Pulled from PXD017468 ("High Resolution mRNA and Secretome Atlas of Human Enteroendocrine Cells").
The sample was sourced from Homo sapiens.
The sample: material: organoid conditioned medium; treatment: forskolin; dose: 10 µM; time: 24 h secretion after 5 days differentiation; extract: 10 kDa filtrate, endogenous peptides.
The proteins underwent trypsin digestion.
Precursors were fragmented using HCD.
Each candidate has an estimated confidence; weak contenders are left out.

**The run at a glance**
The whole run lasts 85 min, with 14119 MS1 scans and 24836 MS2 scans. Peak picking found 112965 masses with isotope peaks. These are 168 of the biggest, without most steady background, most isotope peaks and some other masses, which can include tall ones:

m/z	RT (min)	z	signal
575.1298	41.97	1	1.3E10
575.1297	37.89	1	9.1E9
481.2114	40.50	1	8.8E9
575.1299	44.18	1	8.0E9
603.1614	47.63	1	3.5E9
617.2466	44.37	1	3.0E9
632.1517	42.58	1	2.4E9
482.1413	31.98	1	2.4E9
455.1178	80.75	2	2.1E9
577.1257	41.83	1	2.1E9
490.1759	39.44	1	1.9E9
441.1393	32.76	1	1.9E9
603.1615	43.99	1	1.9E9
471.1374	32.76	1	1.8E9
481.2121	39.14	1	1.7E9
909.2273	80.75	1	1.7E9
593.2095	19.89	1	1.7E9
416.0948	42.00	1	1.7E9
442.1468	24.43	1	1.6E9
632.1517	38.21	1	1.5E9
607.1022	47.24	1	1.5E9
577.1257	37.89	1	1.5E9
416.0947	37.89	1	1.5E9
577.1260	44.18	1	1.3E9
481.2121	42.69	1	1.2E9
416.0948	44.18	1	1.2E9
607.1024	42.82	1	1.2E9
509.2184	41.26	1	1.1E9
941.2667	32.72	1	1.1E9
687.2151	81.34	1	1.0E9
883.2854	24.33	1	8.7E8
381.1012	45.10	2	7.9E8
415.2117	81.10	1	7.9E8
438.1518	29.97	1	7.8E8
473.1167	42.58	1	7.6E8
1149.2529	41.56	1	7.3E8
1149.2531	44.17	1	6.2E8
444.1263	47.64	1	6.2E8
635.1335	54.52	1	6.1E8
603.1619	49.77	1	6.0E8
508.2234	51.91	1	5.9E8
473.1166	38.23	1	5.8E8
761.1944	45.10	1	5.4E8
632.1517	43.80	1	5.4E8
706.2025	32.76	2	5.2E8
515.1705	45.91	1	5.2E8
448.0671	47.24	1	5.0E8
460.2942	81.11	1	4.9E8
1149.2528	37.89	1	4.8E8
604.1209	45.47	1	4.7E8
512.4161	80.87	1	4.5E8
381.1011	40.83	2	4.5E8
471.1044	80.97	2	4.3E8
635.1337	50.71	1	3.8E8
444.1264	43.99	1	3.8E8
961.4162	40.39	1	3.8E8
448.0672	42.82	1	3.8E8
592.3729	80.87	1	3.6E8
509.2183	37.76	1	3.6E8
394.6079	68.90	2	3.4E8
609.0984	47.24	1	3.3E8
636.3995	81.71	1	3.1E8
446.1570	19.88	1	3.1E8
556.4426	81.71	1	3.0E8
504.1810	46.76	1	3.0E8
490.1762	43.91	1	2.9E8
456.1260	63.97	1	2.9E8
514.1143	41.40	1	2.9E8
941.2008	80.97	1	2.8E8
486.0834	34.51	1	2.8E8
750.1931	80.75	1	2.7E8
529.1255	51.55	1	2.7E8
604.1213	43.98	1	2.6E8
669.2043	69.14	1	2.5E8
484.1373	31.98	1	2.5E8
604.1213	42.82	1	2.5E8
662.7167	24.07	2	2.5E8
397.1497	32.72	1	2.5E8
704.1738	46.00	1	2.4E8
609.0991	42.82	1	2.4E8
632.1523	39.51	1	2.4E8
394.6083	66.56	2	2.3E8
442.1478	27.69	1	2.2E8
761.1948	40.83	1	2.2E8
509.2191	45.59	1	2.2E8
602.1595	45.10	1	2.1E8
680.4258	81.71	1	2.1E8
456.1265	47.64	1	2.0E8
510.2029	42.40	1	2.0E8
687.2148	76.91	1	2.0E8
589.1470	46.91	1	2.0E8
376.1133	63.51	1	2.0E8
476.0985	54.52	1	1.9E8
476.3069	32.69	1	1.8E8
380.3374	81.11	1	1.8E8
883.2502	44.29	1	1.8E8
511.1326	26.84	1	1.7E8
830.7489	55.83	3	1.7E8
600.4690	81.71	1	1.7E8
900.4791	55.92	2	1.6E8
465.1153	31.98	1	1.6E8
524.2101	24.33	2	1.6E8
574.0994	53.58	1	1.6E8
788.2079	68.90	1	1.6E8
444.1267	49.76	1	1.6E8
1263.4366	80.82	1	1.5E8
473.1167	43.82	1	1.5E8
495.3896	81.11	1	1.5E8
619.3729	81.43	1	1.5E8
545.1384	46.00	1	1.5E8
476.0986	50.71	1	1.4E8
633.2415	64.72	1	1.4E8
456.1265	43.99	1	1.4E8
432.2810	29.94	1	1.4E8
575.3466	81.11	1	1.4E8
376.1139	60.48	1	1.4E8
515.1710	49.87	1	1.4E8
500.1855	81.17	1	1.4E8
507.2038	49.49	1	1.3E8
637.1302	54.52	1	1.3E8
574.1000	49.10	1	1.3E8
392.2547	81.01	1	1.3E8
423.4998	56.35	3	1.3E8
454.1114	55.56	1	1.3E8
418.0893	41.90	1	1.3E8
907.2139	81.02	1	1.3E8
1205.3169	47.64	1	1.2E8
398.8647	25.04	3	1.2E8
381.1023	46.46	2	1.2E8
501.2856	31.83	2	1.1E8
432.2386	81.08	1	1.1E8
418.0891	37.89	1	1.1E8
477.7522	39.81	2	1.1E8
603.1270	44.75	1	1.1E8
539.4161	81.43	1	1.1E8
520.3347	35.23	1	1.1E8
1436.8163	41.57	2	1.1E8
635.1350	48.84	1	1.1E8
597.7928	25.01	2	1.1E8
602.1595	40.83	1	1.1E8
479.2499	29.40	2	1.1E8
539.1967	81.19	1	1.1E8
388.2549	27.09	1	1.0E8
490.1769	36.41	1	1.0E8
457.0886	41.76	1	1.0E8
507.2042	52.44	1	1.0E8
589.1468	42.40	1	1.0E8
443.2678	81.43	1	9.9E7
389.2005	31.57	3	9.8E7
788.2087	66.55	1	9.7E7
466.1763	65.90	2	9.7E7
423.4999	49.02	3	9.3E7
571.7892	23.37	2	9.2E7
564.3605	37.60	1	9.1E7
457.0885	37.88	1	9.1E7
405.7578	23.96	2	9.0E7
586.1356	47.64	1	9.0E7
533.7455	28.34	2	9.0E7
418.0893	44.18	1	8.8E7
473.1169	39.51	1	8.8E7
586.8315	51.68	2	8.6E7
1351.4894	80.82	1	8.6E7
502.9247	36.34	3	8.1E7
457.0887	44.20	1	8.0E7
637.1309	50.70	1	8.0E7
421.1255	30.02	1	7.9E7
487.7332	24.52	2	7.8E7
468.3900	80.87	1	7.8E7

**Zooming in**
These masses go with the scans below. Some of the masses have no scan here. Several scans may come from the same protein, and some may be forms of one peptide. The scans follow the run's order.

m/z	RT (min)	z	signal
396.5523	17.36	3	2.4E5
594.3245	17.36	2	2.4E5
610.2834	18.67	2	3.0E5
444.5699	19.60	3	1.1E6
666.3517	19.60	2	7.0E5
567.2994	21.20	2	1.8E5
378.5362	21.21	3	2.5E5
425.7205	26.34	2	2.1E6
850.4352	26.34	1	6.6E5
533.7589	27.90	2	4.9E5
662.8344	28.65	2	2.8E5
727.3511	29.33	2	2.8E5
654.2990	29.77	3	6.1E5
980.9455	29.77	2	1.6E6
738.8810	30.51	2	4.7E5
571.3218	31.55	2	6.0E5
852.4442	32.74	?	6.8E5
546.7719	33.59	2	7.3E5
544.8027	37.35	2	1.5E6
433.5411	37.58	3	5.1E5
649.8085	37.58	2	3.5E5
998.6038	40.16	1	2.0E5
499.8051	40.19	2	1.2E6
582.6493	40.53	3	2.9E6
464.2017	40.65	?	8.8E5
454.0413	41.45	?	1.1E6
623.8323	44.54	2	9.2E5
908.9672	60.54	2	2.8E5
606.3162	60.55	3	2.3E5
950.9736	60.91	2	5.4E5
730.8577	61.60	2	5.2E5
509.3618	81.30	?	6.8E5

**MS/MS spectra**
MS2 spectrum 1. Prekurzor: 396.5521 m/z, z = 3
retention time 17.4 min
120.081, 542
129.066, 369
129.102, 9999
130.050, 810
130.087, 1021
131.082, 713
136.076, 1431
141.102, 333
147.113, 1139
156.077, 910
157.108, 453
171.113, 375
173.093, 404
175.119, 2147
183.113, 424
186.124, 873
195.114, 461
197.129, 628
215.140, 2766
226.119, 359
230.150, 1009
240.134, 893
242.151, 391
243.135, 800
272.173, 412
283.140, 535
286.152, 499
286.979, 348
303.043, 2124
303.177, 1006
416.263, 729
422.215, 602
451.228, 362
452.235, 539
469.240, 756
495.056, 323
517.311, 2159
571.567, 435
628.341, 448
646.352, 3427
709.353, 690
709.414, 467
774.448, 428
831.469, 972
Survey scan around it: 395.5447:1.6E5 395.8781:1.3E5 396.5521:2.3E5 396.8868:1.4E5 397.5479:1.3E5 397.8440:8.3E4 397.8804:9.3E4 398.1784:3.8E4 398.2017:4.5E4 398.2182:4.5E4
Ion assignments:
ion	m/z
y1	175.12
y2	303.18
y3	416.26
y4	517.31
y5	646.35
y6	774.45
y7	831.47
b2	243.14
y1-H2O	157.11
y2-NH3	286.15
y5-H2O	628.34
a2	215.14
Shortlist: {"LENGKETLQR": "99%"}
Protein: HLA class I histocompatibility antigen, A alpha chain (HLA-A, P04439) (or a close relative)

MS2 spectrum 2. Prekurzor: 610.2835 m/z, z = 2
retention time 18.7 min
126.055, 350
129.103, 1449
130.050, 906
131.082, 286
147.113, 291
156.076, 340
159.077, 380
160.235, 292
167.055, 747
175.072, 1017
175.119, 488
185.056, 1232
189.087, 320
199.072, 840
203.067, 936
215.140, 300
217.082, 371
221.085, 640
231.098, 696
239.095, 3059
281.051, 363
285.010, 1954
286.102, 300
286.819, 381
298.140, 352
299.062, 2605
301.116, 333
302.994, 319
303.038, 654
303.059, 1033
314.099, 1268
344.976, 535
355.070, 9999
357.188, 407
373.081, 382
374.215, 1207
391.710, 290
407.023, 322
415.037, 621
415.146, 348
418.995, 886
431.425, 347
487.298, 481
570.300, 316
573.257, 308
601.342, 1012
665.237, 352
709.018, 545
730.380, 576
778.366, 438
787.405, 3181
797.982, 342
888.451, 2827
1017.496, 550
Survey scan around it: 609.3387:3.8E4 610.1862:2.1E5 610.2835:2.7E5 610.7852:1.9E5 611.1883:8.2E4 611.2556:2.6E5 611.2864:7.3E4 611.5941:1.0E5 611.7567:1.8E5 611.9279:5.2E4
Ion assignments:
ion	m/z
y3	374.22
y4	487.30
y5	601.34
y6	730.38
y7	787.41
y8	888.45
y9	1017.50
b2	203.07
y3-NH3	357.19
b2-H2O	185.06
b3-H2O	314.10
b4-H2O	415.15
a2	175.07
GEN internal	301.12
Shortlist: {"DSETGENIRQA": "99%"}
Protein: Stress-70 protein, mitochondrial (HSPA9, P38646)

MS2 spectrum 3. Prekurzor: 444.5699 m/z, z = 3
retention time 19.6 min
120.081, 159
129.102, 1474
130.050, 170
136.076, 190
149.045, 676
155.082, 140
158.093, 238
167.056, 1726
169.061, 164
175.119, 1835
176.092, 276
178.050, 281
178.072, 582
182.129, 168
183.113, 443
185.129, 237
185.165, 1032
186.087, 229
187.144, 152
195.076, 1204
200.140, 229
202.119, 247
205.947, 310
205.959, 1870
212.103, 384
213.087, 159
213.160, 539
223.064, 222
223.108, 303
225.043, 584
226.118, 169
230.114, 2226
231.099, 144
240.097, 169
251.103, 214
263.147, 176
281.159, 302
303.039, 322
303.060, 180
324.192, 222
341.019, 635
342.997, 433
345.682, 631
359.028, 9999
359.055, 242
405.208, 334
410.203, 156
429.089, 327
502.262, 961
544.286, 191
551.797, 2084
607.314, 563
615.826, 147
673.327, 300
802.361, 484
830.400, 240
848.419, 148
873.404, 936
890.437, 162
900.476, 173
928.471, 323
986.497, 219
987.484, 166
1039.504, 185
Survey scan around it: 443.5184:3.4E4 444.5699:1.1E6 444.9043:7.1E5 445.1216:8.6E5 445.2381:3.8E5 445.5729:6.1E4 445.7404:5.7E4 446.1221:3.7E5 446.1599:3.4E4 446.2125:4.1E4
Ion assignments:
ion	m/z
y1	175.12
y3	405.21
y4 2+	281.16
y5 2+	345.68
y6 2+	410.20
y7	890.44
y8 2+	502.26
y9 2+	551.80
y10 2+	615.83
b2	230.11
y1-NH3	158.09
y4-NH3	544.29
y5-NH3	673.33
y7-NH3	873.40
y8-NH3	986.50
y10-NH3 2+	607.31
b2-H2O	212.10
b2-NH3	213.09
a2	202.12
Shortlist: {"TQVLAEERTER": "99%"}
Protein: Semaphorin-3B (SEMA3B, Q13214)

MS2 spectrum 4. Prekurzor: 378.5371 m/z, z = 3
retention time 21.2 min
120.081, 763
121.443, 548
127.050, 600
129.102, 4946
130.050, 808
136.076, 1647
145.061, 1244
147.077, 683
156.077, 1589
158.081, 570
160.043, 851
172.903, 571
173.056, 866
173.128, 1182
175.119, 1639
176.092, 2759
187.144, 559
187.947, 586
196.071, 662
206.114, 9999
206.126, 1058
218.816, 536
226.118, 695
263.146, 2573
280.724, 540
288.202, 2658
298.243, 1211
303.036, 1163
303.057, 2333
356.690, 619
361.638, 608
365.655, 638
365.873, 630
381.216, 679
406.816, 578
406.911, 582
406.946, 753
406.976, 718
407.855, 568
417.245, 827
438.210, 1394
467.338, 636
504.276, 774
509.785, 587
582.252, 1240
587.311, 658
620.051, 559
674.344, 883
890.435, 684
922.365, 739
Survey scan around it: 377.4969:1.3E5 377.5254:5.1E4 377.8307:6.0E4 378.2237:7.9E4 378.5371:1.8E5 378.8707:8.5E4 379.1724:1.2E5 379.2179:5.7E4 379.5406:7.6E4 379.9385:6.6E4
Ion assignments:
ion	m/z
y1	175.12
y2	288.20
y3	417.25
y4	504.28
y6 2+	381.22
y9 2+	509.79
b2	173.06
y5-H2O	587.31
a2	145.06
Shortlist: {"DGSIRTSELR": "99%"}
Protein: Succinate dehydrogenase [ubiquinone] flavoprotein subunit, mitochondrial (SDHA, P31040)

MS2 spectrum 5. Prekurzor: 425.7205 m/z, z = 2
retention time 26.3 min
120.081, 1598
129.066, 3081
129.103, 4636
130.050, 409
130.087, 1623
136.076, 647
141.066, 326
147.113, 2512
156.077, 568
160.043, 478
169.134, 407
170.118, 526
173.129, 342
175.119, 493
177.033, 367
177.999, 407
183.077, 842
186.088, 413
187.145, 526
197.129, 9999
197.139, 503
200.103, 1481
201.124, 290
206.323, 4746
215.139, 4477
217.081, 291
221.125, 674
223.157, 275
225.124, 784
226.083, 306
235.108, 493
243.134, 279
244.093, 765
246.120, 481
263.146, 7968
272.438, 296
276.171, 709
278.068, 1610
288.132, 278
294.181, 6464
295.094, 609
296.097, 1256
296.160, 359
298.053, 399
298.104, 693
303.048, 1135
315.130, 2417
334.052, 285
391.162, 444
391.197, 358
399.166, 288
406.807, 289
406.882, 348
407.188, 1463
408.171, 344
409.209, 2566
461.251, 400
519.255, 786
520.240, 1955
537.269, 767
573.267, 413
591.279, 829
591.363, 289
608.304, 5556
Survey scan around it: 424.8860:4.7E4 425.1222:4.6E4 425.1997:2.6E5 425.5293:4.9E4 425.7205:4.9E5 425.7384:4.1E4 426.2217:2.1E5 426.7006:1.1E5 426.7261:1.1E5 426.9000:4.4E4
Ion assignments:
ion	m/z
y1	147.11
y2	294.18
y3	409.21
y4	537.27
y5	608.30
b2	243.13
y1-H2O	129.10
y1-NH3	130.09
y2-H2O	276.17
y3-H2O	391.20
y4-H2O	519.26
y4-NH3	520.24
y5-NH3	591.28
b2-H2O	225.12
b3-H2O	296.16
a2	215.14
AQD internal	315.13
QDF internal	391.16
imm(F)	120.08
Shortlist: {"EIAQDFK": "95%"}
Protein: Histone H3.3 (H3-3A, P84243) (or a close relative)

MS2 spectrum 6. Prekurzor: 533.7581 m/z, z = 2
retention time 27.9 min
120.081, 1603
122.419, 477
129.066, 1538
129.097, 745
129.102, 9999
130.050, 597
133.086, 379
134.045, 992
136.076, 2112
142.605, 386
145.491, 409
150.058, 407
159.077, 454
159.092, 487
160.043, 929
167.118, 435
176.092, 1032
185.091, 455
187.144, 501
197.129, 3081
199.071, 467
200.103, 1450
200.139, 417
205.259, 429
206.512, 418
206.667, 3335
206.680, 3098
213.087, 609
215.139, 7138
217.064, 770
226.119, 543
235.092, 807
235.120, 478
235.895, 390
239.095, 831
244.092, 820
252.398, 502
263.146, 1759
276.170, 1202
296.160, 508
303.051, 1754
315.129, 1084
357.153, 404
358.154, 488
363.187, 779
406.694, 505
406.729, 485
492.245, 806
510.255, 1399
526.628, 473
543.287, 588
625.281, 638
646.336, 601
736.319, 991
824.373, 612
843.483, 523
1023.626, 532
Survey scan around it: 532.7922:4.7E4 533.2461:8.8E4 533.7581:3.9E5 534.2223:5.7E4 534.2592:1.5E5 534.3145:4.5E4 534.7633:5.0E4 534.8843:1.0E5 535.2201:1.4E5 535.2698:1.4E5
Relative to scan 5, the neutral mass is about 216.08 Da heavier. Moved by the same mass: scan 5's y1 to 363.19 (y3 here), y2 to 510.26 (y4 here), y3 to 625.28 (y5 here), y5 to 824.37 (y7 here).
Ion assignments:
ion	m/z
y1	134.05
y2	235.09
y3	363.19
y4	510.26
y5	625.28
y7	824.37
y4-H2O	492.25
y6-NH3	736.32
b3-H2O	296.16
a2	215.14
AQD internal	315.13
imm(F)	120.08
Shortlist: {"EIAQDFKTD": "95%"}
Protein: Histone H3.3 (H3-3A, P84243) (or a close relative)

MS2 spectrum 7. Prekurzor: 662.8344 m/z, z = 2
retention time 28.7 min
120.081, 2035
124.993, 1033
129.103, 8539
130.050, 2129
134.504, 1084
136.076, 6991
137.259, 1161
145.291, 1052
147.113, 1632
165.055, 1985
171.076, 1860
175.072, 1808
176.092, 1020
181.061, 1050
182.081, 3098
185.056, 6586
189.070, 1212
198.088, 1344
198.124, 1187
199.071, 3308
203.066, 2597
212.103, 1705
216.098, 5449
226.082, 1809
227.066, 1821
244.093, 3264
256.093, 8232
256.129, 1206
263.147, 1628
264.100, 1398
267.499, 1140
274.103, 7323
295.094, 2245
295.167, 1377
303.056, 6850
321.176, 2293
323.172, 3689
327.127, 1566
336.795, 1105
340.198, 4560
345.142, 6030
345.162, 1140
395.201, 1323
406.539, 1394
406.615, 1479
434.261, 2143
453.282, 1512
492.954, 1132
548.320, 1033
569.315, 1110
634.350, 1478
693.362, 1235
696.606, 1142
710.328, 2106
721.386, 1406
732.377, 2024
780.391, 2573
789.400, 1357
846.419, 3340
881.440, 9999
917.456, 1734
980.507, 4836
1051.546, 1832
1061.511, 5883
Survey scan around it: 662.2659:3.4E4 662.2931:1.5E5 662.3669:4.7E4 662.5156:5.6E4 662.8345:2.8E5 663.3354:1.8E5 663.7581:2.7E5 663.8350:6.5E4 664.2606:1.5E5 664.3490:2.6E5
Ion assignments:
ion	m/z
y1	147.11
y3	321.18
y4	434.26
y6	693.36
y7	780.39
y8	881.44
y9	980.51
y10	1051.55
b2	203.07
b3	274.10
b4	345.14
y1-H2O	129.10
b2-H2O	185.06
b3-H2O	256.09
b4-H2O	327.13
a2	175.07
Shortlist: {"DSAAVTSMQISSK": "90%"}
Protein: Semaphorin-3B (SEMA3B, Q13214)

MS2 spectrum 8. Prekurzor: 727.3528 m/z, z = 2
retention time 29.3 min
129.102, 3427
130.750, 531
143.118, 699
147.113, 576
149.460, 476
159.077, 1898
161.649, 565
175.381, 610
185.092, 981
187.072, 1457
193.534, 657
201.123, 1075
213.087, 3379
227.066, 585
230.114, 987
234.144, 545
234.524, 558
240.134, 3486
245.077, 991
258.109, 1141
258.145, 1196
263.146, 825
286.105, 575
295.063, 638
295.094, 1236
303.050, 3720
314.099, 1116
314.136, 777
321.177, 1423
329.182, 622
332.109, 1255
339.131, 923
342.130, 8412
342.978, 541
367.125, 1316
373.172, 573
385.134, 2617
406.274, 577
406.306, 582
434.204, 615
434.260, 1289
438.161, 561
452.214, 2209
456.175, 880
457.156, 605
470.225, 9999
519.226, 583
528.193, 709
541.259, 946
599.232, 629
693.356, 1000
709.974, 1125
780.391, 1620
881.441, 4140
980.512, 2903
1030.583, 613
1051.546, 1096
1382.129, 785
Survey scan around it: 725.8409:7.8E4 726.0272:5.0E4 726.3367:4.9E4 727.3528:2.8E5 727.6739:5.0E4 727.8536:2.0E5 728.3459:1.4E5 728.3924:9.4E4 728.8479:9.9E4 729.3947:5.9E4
Compared with scan 7, the neutral mass is about 129.04 Da heavier. Recurring here: scan 7's y1, y3, y4, y6, y7, y8, y9 and y10. Moved by the same mass: scan 7's b2 to 332.11 (b3 here).
Ion assignments:
ion	m/z
y1	147.11
y2	234.14
y3	321.18
y4	434.26
y6	693.36
y7	780.39
y8	881.44
y9	980.51
y10	1051.55
b2	245.08
b3	332.11
y1-H2O	129.10
b2-H2O	227.07
b3-H2O	314.10
b4-H2O	385.13
b5-H2O	456.18
SAA internal	230.11
QIS internal	329.18
Shortlist: {"EDSAAVTSMQISSK": "90%"}
Protein: Semaphorin-3B (SEMA3B, Q13214)

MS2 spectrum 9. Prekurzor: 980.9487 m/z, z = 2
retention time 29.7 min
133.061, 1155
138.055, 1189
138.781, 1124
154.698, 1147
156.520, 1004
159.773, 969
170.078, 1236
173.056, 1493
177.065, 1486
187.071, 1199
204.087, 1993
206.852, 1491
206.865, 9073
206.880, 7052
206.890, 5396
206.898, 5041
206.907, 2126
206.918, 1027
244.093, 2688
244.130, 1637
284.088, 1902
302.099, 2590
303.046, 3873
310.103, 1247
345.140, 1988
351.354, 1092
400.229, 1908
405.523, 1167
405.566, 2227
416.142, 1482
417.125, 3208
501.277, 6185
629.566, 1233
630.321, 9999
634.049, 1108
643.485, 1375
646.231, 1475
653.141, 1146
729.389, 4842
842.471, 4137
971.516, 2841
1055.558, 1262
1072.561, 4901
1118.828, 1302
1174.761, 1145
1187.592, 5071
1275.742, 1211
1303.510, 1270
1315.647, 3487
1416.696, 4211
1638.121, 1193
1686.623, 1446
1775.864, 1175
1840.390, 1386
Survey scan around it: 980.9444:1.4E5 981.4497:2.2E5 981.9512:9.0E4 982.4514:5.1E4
Ion assignments:
ion	m/z
y3	244.13
y4	400.23
y5	501.28
y6	630.32
y7	729.39
y8	842.47
y9	971.52
y10	1072.56
y11	1187.59
y12	1315.65
y13	1416.70
b2	173.06
b3	302.10
b4	417.13
b6	646.23
b3-H2O	284.09
GE internal	187.07
DQ internal	244.09
DQT internal	345.14
Shortlist: {"DGEDQTQDTELVETRPAG": "99%"}
Protein: HLA class I histocompatibility antigen, A alpha chain (HLA-A, P04439) (or a close relative)

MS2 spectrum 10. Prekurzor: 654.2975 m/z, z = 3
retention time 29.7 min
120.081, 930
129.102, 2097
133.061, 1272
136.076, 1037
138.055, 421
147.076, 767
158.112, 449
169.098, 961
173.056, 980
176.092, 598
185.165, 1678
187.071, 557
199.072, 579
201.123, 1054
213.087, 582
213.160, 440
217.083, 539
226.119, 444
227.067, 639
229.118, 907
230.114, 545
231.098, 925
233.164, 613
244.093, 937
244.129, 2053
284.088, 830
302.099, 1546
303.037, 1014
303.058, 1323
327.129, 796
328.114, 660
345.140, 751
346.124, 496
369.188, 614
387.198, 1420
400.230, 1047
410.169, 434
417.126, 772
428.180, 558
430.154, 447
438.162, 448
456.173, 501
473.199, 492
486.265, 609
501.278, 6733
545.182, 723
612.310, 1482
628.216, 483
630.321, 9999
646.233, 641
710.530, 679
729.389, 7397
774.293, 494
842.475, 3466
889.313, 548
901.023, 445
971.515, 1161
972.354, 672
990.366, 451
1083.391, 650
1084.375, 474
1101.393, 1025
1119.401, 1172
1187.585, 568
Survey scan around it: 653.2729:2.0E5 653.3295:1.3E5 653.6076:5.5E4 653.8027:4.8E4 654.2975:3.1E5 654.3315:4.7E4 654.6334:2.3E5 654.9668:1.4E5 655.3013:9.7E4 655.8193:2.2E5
Same neutral mass as scan 9, at another charge and at about the same time. Recurring here: that scan's y3, y4, y5, y6, y7, y8, y9 and y11.
Ion assignments:
ion	m/z
y2	147.08
y3	244.13
y4	400.23
y5	501.28
y6	630.32
y7	729.39
y8	842.48
y9	971.52
y9 2+	486.27
y11	1187.59
b2	173.06
b3	302.10
b4	417.13
b5	545.18
b6	646.23
b7	774.29
b8	889.31
b9	990.37
b10	1119.40
y3-H2O	226.12
y6-H2O	612.31
b3-H2O	284.09
b6-H2O	628.22
b9-H2O	972.35
b10-H2O	1101.39
PA internal	169.10
LV-CO internal	185.17
GE internal	187.07
DT-H2O internal	199.07
VE-CO internal	201.12
TE-H2O internal	213.09
LV internal	213.16
DT internal	217.08
VE internal	229.12
QT internal	230.11
TE internal	231.10
DQ internal	244.09
DQT-H2O internal	327.13
DTE-H2O internal	328.11
DQT internal	345.14
DTE internal	346.12
ETR-H2O internal	369.19
ETR internal	387.20
GEDQ internal	430.15
DQTQ internal	473.20
Shortlist: {"DGEDQTQDTELVETRPAG": "99%"}
Protein: HLA class I histocompatibility antigen, A alpha chain (HLA-A, P04439) (or a close relative)

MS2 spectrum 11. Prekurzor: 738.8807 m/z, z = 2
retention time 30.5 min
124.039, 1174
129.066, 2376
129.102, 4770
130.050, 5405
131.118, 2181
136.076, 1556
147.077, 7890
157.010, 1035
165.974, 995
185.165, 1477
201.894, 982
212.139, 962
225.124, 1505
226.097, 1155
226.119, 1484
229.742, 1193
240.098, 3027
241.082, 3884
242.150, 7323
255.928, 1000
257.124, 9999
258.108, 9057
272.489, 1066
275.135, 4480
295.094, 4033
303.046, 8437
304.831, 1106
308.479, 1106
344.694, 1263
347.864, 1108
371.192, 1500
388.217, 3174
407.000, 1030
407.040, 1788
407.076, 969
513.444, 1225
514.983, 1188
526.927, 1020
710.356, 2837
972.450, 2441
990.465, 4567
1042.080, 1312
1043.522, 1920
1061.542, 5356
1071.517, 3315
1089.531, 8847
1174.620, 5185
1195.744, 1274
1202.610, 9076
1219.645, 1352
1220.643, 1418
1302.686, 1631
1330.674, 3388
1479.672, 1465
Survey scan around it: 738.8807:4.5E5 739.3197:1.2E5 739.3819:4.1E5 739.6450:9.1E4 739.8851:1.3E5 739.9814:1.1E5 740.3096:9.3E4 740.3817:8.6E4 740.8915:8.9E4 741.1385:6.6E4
Ion assignments:
ion	m/z
y1	147.08
y2	275.14
y3	388.22
y10	1219.65
b2	258.11
b8	990.47
b9	1089.53
b10	1202.61
b11	1330.67
y1-H2O	129.07
y1-NH3	130.05
y2-H2O	257.12
y3-NH3	371.19
b2-H2O	240.10
b2-NH3	241.08
b8-H2O	972.45
b9-H2O	1071.52
a9	1061.54
a10	1174.62
a11	1302.69
LQ internal	242.15
y10 isotope	1220.64
Shortlist: {"EQFERQTAVLQQ": "90%"}
Protein: Keratin, type I cytoskeletal 20 (KRT20, P35900) (or a close relative)

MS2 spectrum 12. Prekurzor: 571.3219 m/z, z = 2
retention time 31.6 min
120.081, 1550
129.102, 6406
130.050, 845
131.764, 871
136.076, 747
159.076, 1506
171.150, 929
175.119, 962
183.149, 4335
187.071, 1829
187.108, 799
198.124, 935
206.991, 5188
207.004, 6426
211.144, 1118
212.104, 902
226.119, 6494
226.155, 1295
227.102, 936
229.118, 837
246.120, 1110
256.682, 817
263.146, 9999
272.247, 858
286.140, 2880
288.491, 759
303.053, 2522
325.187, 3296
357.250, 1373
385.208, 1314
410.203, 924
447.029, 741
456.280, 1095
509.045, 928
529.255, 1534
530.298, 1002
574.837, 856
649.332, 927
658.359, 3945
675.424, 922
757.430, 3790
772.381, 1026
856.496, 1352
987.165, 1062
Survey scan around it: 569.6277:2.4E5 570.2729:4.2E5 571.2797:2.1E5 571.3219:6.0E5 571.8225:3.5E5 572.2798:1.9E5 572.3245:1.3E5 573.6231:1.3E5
Ion assignments:
ion	m/z
y1	175.12
y6	530.30
y8	658.36
y9	757.43
y10	856.50
b2	187.07
b3	286.14
b4	385.21
a2	159.08
Shortlist: {"DAVVVGAGGAGLR": "99%"}
Protein: Succinate dehydrogenase [ubiquinone] flavoprotein subunit, mitochondrial (SDHA, P31040)

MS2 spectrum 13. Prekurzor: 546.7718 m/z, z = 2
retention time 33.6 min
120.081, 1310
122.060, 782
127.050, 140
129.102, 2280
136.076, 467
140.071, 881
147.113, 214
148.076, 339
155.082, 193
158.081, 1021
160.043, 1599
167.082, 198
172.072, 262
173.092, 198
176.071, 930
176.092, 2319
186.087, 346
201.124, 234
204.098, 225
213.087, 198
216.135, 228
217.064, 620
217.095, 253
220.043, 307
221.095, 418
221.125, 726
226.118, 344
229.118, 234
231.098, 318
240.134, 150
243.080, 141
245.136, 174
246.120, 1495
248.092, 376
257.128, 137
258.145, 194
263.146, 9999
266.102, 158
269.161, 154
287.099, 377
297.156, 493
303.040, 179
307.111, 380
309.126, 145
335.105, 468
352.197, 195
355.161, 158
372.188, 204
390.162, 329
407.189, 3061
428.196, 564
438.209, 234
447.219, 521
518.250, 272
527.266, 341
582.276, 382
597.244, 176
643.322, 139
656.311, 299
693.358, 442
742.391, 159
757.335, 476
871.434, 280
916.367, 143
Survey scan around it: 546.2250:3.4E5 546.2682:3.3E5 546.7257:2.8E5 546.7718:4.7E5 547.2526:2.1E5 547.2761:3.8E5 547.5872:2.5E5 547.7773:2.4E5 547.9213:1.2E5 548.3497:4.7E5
Ion assignments:
ion	m/z
y1	147.11
y4	447.22
y6	693.36
b3	172.07
b4	287.10
y1-H2O	129.10
y2-H2O	258.15
y3-H2O	372.19
imm(F)	120.08
Shortlist: {"GGGDLFVGNEK": "90%"}
Protein: Keratin, type I cytoskeletal 20 (KRT20, P35900) (or a close relative)

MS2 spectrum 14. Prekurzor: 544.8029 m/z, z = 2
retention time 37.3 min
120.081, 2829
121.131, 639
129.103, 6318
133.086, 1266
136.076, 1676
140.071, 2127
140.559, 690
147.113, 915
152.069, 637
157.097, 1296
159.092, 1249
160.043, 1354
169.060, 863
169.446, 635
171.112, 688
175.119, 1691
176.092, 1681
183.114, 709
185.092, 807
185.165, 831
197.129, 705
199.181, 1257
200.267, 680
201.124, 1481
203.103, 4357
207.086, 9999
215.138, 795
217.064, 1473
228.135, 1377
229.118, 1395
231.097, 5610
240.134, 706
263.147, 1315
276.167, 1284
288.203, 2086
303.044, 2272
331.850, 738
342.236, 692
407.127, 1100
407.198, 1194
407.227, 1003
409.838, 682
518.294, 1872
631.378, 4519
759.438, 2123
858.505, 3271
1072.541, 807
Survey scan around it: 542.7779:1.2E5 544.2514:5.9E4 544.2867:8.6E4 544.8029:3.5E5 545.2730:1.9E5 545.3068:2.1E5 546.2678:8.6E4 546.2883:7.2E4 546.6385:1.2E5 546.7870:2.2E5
Ion assignments:
ion	m/z
y1	175.12
y2	288.20
y4	518.29
y5	631.38
y6	759.44
y7	858.51
b2	231.10
a2	203.10
Shortlist: {"TEVQLTELR": "99%"}
Protein: Keratin, type I cytoskeletal 20 (KRT20, P35900) (or a close relative)

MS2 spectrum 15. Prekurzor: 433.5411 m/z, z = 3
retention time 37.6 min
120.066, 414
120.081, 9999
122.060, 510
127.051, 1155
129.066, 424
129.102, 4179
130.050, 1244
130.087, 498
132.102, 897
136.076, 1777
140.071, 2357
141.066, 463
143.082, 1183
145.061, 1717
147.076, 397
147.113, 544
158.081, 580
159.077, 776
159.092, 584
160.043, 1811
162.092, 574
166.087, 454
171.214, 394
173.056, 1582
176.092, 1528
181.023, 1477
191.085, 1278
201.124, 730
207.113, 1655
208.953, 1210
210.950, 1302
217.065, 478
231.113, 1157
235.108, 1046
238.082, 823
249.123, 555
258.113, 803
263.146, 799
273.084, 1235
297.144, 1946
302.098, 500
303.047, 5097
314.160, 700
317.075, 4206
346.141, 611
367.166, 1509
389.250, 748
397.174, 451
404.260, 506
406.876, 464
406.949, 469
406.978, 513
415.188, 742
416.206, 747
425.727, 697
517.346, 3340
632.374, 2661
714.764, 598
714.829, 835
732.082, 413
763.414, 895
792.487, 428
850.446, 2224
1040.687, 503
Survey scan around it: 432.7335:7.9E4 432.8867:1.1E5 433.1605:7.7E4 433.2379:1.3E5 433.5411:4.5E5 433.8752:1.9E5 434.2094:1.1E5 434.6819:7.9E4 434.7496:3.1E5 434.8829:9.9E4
Ion assignments:
ion	m/z
y1	147.11
y3	404.26
y4	517.35
y5	632.37
y6	763.41
y7	850.45
y7 2+	425.73
b2	173.06
b3	302.10
y1-H2O	129.10
y1-NH3	130.09
a2	145.06
imm(F)	120.08
Shortlist: {"DGEFSMDLRTK": "99%"}
Protein: Profilin-1 (PFN1, P07737)

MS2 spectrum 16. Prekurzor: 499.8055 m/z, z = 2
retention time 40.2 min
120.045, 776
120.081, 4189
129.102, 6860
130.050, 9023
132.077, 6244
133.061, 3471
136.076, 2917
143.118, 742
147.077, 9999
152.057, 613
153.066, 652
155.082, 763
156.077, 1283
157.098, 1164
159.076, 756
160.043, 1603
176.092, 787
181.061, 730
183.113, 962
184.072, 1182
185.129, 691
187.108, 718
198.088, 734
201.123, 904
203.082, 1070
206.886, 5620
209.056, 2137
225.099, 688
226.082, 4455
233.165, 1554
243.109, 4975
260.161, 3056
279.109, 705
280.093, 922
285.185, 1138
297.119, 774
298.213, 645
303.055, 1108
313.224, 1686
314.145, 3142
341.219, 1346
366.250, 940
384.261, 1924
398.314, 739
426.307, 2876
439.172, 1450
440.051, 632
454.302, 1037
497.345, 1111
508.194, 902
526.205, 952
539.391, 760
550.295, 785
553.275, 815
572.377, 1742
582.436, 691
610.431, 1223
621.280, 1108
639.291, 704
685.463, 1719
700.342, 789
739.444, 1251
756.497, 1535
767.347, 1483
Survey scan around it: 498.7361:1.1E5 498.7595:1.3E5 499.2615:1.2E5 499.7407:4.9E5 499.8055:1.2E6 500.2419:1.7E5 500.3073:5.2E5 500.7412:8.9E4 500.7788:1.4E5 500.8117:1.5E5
Ion assignments:
ion	m/z
y1	147.08
y2	260.16
y5	572.38
y6	685.46
y7	756.50
b2	243.11
b3	314.15
b7	739.44
y1-NH3	130.05
b2-H2O	225.10
b2-NH3	226.08
b3-NH3	297.12
ALL internal	298.21
AIK internal	313.22
AIKA internal	384.26
IKAL internal	426.31
Shortlist: {"NQAIKALLQ": "98%"}
Protein: Myotrophin (MTPN, P58546)

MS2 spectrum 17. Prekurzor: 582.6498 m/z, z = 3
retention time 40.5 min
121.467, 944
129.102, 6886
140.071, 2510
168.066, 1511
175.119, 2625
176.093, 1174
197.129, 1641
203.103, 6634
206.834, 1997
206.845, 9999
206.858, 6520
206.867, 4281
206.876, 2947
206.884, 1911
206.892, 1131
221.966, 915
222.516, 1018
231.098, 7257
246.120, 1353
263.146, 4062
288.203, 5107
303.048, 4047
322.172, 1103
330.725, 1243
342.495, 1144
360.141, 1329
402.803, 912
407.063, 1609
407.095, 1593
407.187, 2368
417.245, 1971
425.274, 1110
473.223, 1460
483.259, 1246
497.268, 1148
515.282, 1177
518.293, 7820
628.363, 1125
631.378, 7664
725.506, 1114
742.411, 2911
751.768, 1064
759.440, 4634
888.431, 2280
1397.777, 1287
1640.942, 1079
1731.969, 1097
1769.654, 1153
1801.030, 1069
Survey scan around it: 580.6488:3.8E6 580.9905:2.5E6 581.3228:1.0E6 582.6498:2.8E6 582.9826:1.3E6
Against scan 14, the neutral mass is about 657.34 Da heavier. The peaks in common include scan 14's b2, y1, y2, y4, y5 and y6.
Ion assignments:
ion	m/z
y1	175.12
y2	288.20
y3	417.25
y4	518.29
y5	631.38
y6	759.44
b2	231.10
b3	360.14
b4	473.22
b8	888.43
y6-NH3	742.41
a2	203.10
Shortlist: {"TEELKGTEVQLTELR": "99%"}
Protein: Keratin, type I cytoskeletal 20 (KRT20, P35900) (or a close relative)

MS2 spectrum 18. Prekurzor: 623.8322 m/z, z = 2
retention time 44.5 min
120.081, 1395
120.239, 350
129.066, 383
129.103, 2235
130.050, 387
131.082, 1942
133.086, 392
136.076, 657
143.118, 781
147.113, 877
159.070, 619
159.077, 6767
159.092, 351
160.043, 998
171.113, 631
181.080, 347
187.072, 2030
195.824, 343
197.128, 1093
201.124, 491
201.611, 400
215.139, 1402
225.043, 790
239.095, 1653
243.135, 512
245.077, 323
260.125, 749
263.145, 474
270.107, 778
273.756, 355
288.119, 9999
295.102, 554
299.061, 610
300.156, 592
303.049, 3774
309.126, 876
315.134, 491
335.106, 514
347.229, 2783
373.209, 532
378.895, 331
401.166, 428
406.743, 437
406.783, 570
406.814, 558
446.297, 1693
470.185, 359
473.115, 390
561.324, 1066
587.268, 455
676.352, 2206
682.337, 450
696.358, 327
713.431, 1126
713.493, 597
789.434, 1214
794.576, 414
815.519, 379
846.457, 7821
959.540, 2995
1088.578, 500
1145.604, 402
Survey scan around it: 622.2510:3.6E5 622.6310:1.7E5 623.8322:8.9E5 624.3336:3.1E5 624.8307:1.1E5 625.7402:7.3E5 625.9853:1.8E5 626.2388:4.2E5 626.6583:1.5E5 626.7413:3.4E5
Ion assignments:
ion	m/z
y1	147.11
y3	347.23
y4	446.30
y5	561.32
y6	676.35
y7	789.43
y8	846.46
y9	959.54
y10	1088.58
y11	1145.60
b2	159.08
b3	288.12
y1-H2O	129.10
b3-H2O	270.11
a2	131.08
a3	260.13
IG-CO internal	143.12
IG internal	171.11
GE internal	187.07
SL internal	201.12
EI-CO internal	215.14
EI internal	243.14
GEI internal	300.16
GLDD internal	401.17
Shortlist: {"TGEIGLDDVSLK": "99%"}
Protein: Nephronectin (NPNT, Q6UXI9)

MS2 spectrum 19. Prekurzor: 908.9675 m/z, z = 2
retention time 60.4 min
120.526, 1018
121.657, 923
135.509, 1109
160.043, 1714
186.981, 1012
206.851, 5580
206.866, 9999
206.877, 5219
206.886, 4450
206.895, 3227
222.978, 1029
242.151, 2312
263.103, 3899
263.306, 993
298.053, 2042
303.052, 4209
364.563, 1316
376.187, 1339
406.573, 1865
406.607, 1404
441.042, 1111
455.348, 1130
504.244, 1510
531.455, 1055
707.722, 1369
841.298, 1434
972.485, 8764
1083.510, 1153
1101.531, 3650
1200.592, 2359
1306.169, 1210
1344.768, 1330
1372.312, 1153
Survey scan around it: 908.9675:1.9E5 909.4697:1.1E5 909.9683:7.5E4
Ion assignments:
ion	m/z
y11	972.49
y12	1101.53
y13	1200.59
b2	263.10
b3	376.19
b4	504.24
y12-H2O	1083.51
Shortlist: {"DFLQLVEPGGGGSANSLR": "90%"}
Protein: Semaphorin-3B (SEMA3B, Q13214)

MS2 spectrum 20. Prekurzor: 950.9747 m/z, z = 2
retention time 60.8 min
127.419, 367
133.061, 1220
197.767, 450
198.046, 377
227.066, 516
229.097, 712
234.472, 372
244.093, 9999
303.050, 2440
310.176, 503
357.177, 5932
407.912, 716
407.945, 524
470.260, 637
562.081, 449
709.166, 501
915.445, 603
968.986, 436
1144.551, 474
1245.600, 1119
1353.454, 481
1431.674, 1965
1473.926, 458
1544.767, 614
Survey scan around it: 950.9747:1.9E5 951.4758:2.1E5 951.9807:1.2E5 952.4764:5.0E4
Ion assignments:
ion	m/z
y2	310.18
y7	915.45
y9	1144.55
y10	1245.60
y11	1431.67
y12	1544.77
b2	244.09
b3	357.18
b4	470.26
b2-NH3	227.07
Shortlist: {"DQLIWTQTYEEALYK": "99%"}
Protein: Anterior gradient protein 2 homolog (AGR2, O95994)

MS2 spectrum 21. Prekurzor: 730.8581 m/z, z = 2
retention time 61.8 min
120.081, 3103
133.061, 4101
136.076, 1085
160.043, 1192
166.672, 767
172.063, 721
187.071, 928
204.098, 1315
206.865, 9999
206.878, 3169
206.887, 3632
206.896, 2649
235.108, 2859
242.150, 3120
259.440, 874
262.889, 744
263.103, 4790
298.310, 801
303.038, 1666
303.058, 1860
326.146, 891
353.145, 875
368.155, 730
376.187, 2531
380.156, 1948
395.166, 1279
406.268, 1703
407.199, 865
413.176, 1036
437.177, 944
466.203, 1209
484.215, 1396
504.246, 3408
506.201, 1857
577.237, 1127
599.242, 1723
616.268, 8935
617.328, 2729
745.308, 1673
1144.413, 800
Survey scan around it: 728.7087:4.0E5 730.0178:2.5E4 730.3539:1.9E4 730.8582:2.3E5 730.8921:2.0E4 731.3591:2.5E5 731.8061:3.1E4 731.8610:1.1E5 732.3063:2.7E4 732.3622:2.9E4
Against scan 19, the neutral mass is about 356.22 Da lighter. The peaks in common include that scan's b2, b3 and b4. Shifted by that mass: scan 19's y11 to 616.27 (y8 here), y12 to 745.31 (y9 here).
Ion assignments:
ion	m/z
y1	133.06
y2	204.10
y8	616.27
y9	745.31
b2	263.10
b3	376.19
b4	504.25
b5	617.33
y2-NH3	187.07
y8-NH3	599.24
a2	235.11
LQ internal	242.15
PGGGG internal	326.15
PGGGGS internal	413.18
imm(F)	120.08
Shortlist: {"DFLQLVEPGGGGSAN": "99%"}
Protein: Semaphorin-3B (SEMA3B, Q13214)

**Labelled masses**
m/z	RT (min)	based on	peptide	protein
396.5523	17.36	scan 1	LENGKETLQR	HLA-A (or a close relative)
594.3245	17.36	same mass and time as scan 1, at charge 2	LENGKETLQR	HLA-A (or a close relative)
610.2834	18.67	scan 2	DSETGENIRQA	HSPA9
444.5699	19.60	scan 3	TQVLAEERTER	SEMA3B
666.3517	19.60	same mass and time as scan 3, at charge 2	TQVLAEERTER	SEMA3B
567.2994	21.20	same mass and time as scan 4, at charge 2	DGSIRTSELR	SDHA
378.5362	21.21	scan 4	DGSIRTSELR	SDHA
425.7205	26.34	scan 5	EIAQDFK	H3-3A (or a close relative)
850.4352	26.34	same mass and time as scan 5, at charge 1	EIAQDFK	H3-3A (or a close relative)
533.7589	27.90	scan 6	EIAQDFKTD	H3-3A (or a close relative)
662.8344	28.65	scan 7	DSAAVTSMQISSK	SEMA3B
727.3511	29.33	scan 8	EDSAAVTSMQISSK	SEMA3B
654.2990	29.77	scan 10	DGEDQTQDTELVETRPAG	HLA-A (or a close relative)
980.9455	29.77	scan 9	DGEDQTQDTELVETRPAG	HLA-A (or a close relative)
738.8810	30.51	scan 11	EQFERQTAVLQQ	KRT20 (or a close relative)
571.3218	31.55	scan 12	DAVVVGAGGAGLR	SDHA
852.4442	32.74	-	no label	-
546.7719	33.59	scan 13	GGGDLFVGNEK	KRT20 (or a close relative)
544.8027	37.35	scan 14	TEVQLTELR	KRT20 (or a close relative)
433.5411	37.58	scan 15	DGEFSMDLRTK	PFN1
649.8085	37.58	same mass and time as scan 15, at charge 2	DGEFSMDLRTK	PFN1
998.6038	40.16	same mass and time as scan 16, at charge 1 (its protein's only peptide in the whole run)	NQAIKALLQ	MTPN (rests on one peptide)
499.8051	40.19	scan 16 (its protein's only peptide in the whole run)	NQAIKALLQ	MTPN (rests on one peptide)
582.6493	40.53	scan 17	TEELKGTEVQLTELR	KRT20 (or a close relative)
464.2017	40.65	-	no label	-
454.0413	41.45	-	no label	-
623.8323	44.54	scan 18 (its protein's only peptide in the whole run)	TGEIGLDDVSLK	NPNT (rests on one peptide)
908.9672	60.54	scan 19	DFLQLVEPGGGGSANSLR	SEMA3B
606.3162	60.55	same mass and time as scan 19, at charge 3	DFLQLVEPGGGGSANSLR	SEMA3B
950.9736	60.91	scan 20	DQLIWTQTYEEALYK	AGR2
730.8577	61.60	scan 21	DFLQLVEPGGGGSAN	SEMA3B
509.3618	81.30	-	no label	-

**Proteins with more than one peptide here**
- Scans 1, 9 and 10: 2 peptides of HLA class I histocompatibility antigen, A alpha chain (HLA-A, P04439). These scans cover residues 196-205 and 244-261 of its 365 residues. Each could also come from a close relative.
- Scans 3, 7, 8, 19 and 21: 5 peptides of Semaphorin-3B (SEMA3B, Q13214). These scans cover residues 483-496, 614-624 and 691-708 of its 749 residues.
- Scans 4 and 12: 2 peptides of Succinate dehydrogenase [ubiquinone] flavoprotein subunit, mitochondrial (SDHA, P31040). These scans cover residues 63-75 and 503-512 of its 664 residues.
- Scans 5 and 6: 2 peptides of Histone H3.3 (H3-3A, P84243). These scans cover residues 74-82 of its 136 residues. Each could also come from a close relative.
- Scans 11, 13, 14 and 17: 4 peptides of Keratin, type I cytoskeletal 20 (KRT20, P35900). These scans cover residues 61-71, 259-270 and 276-290 of its 424 residues.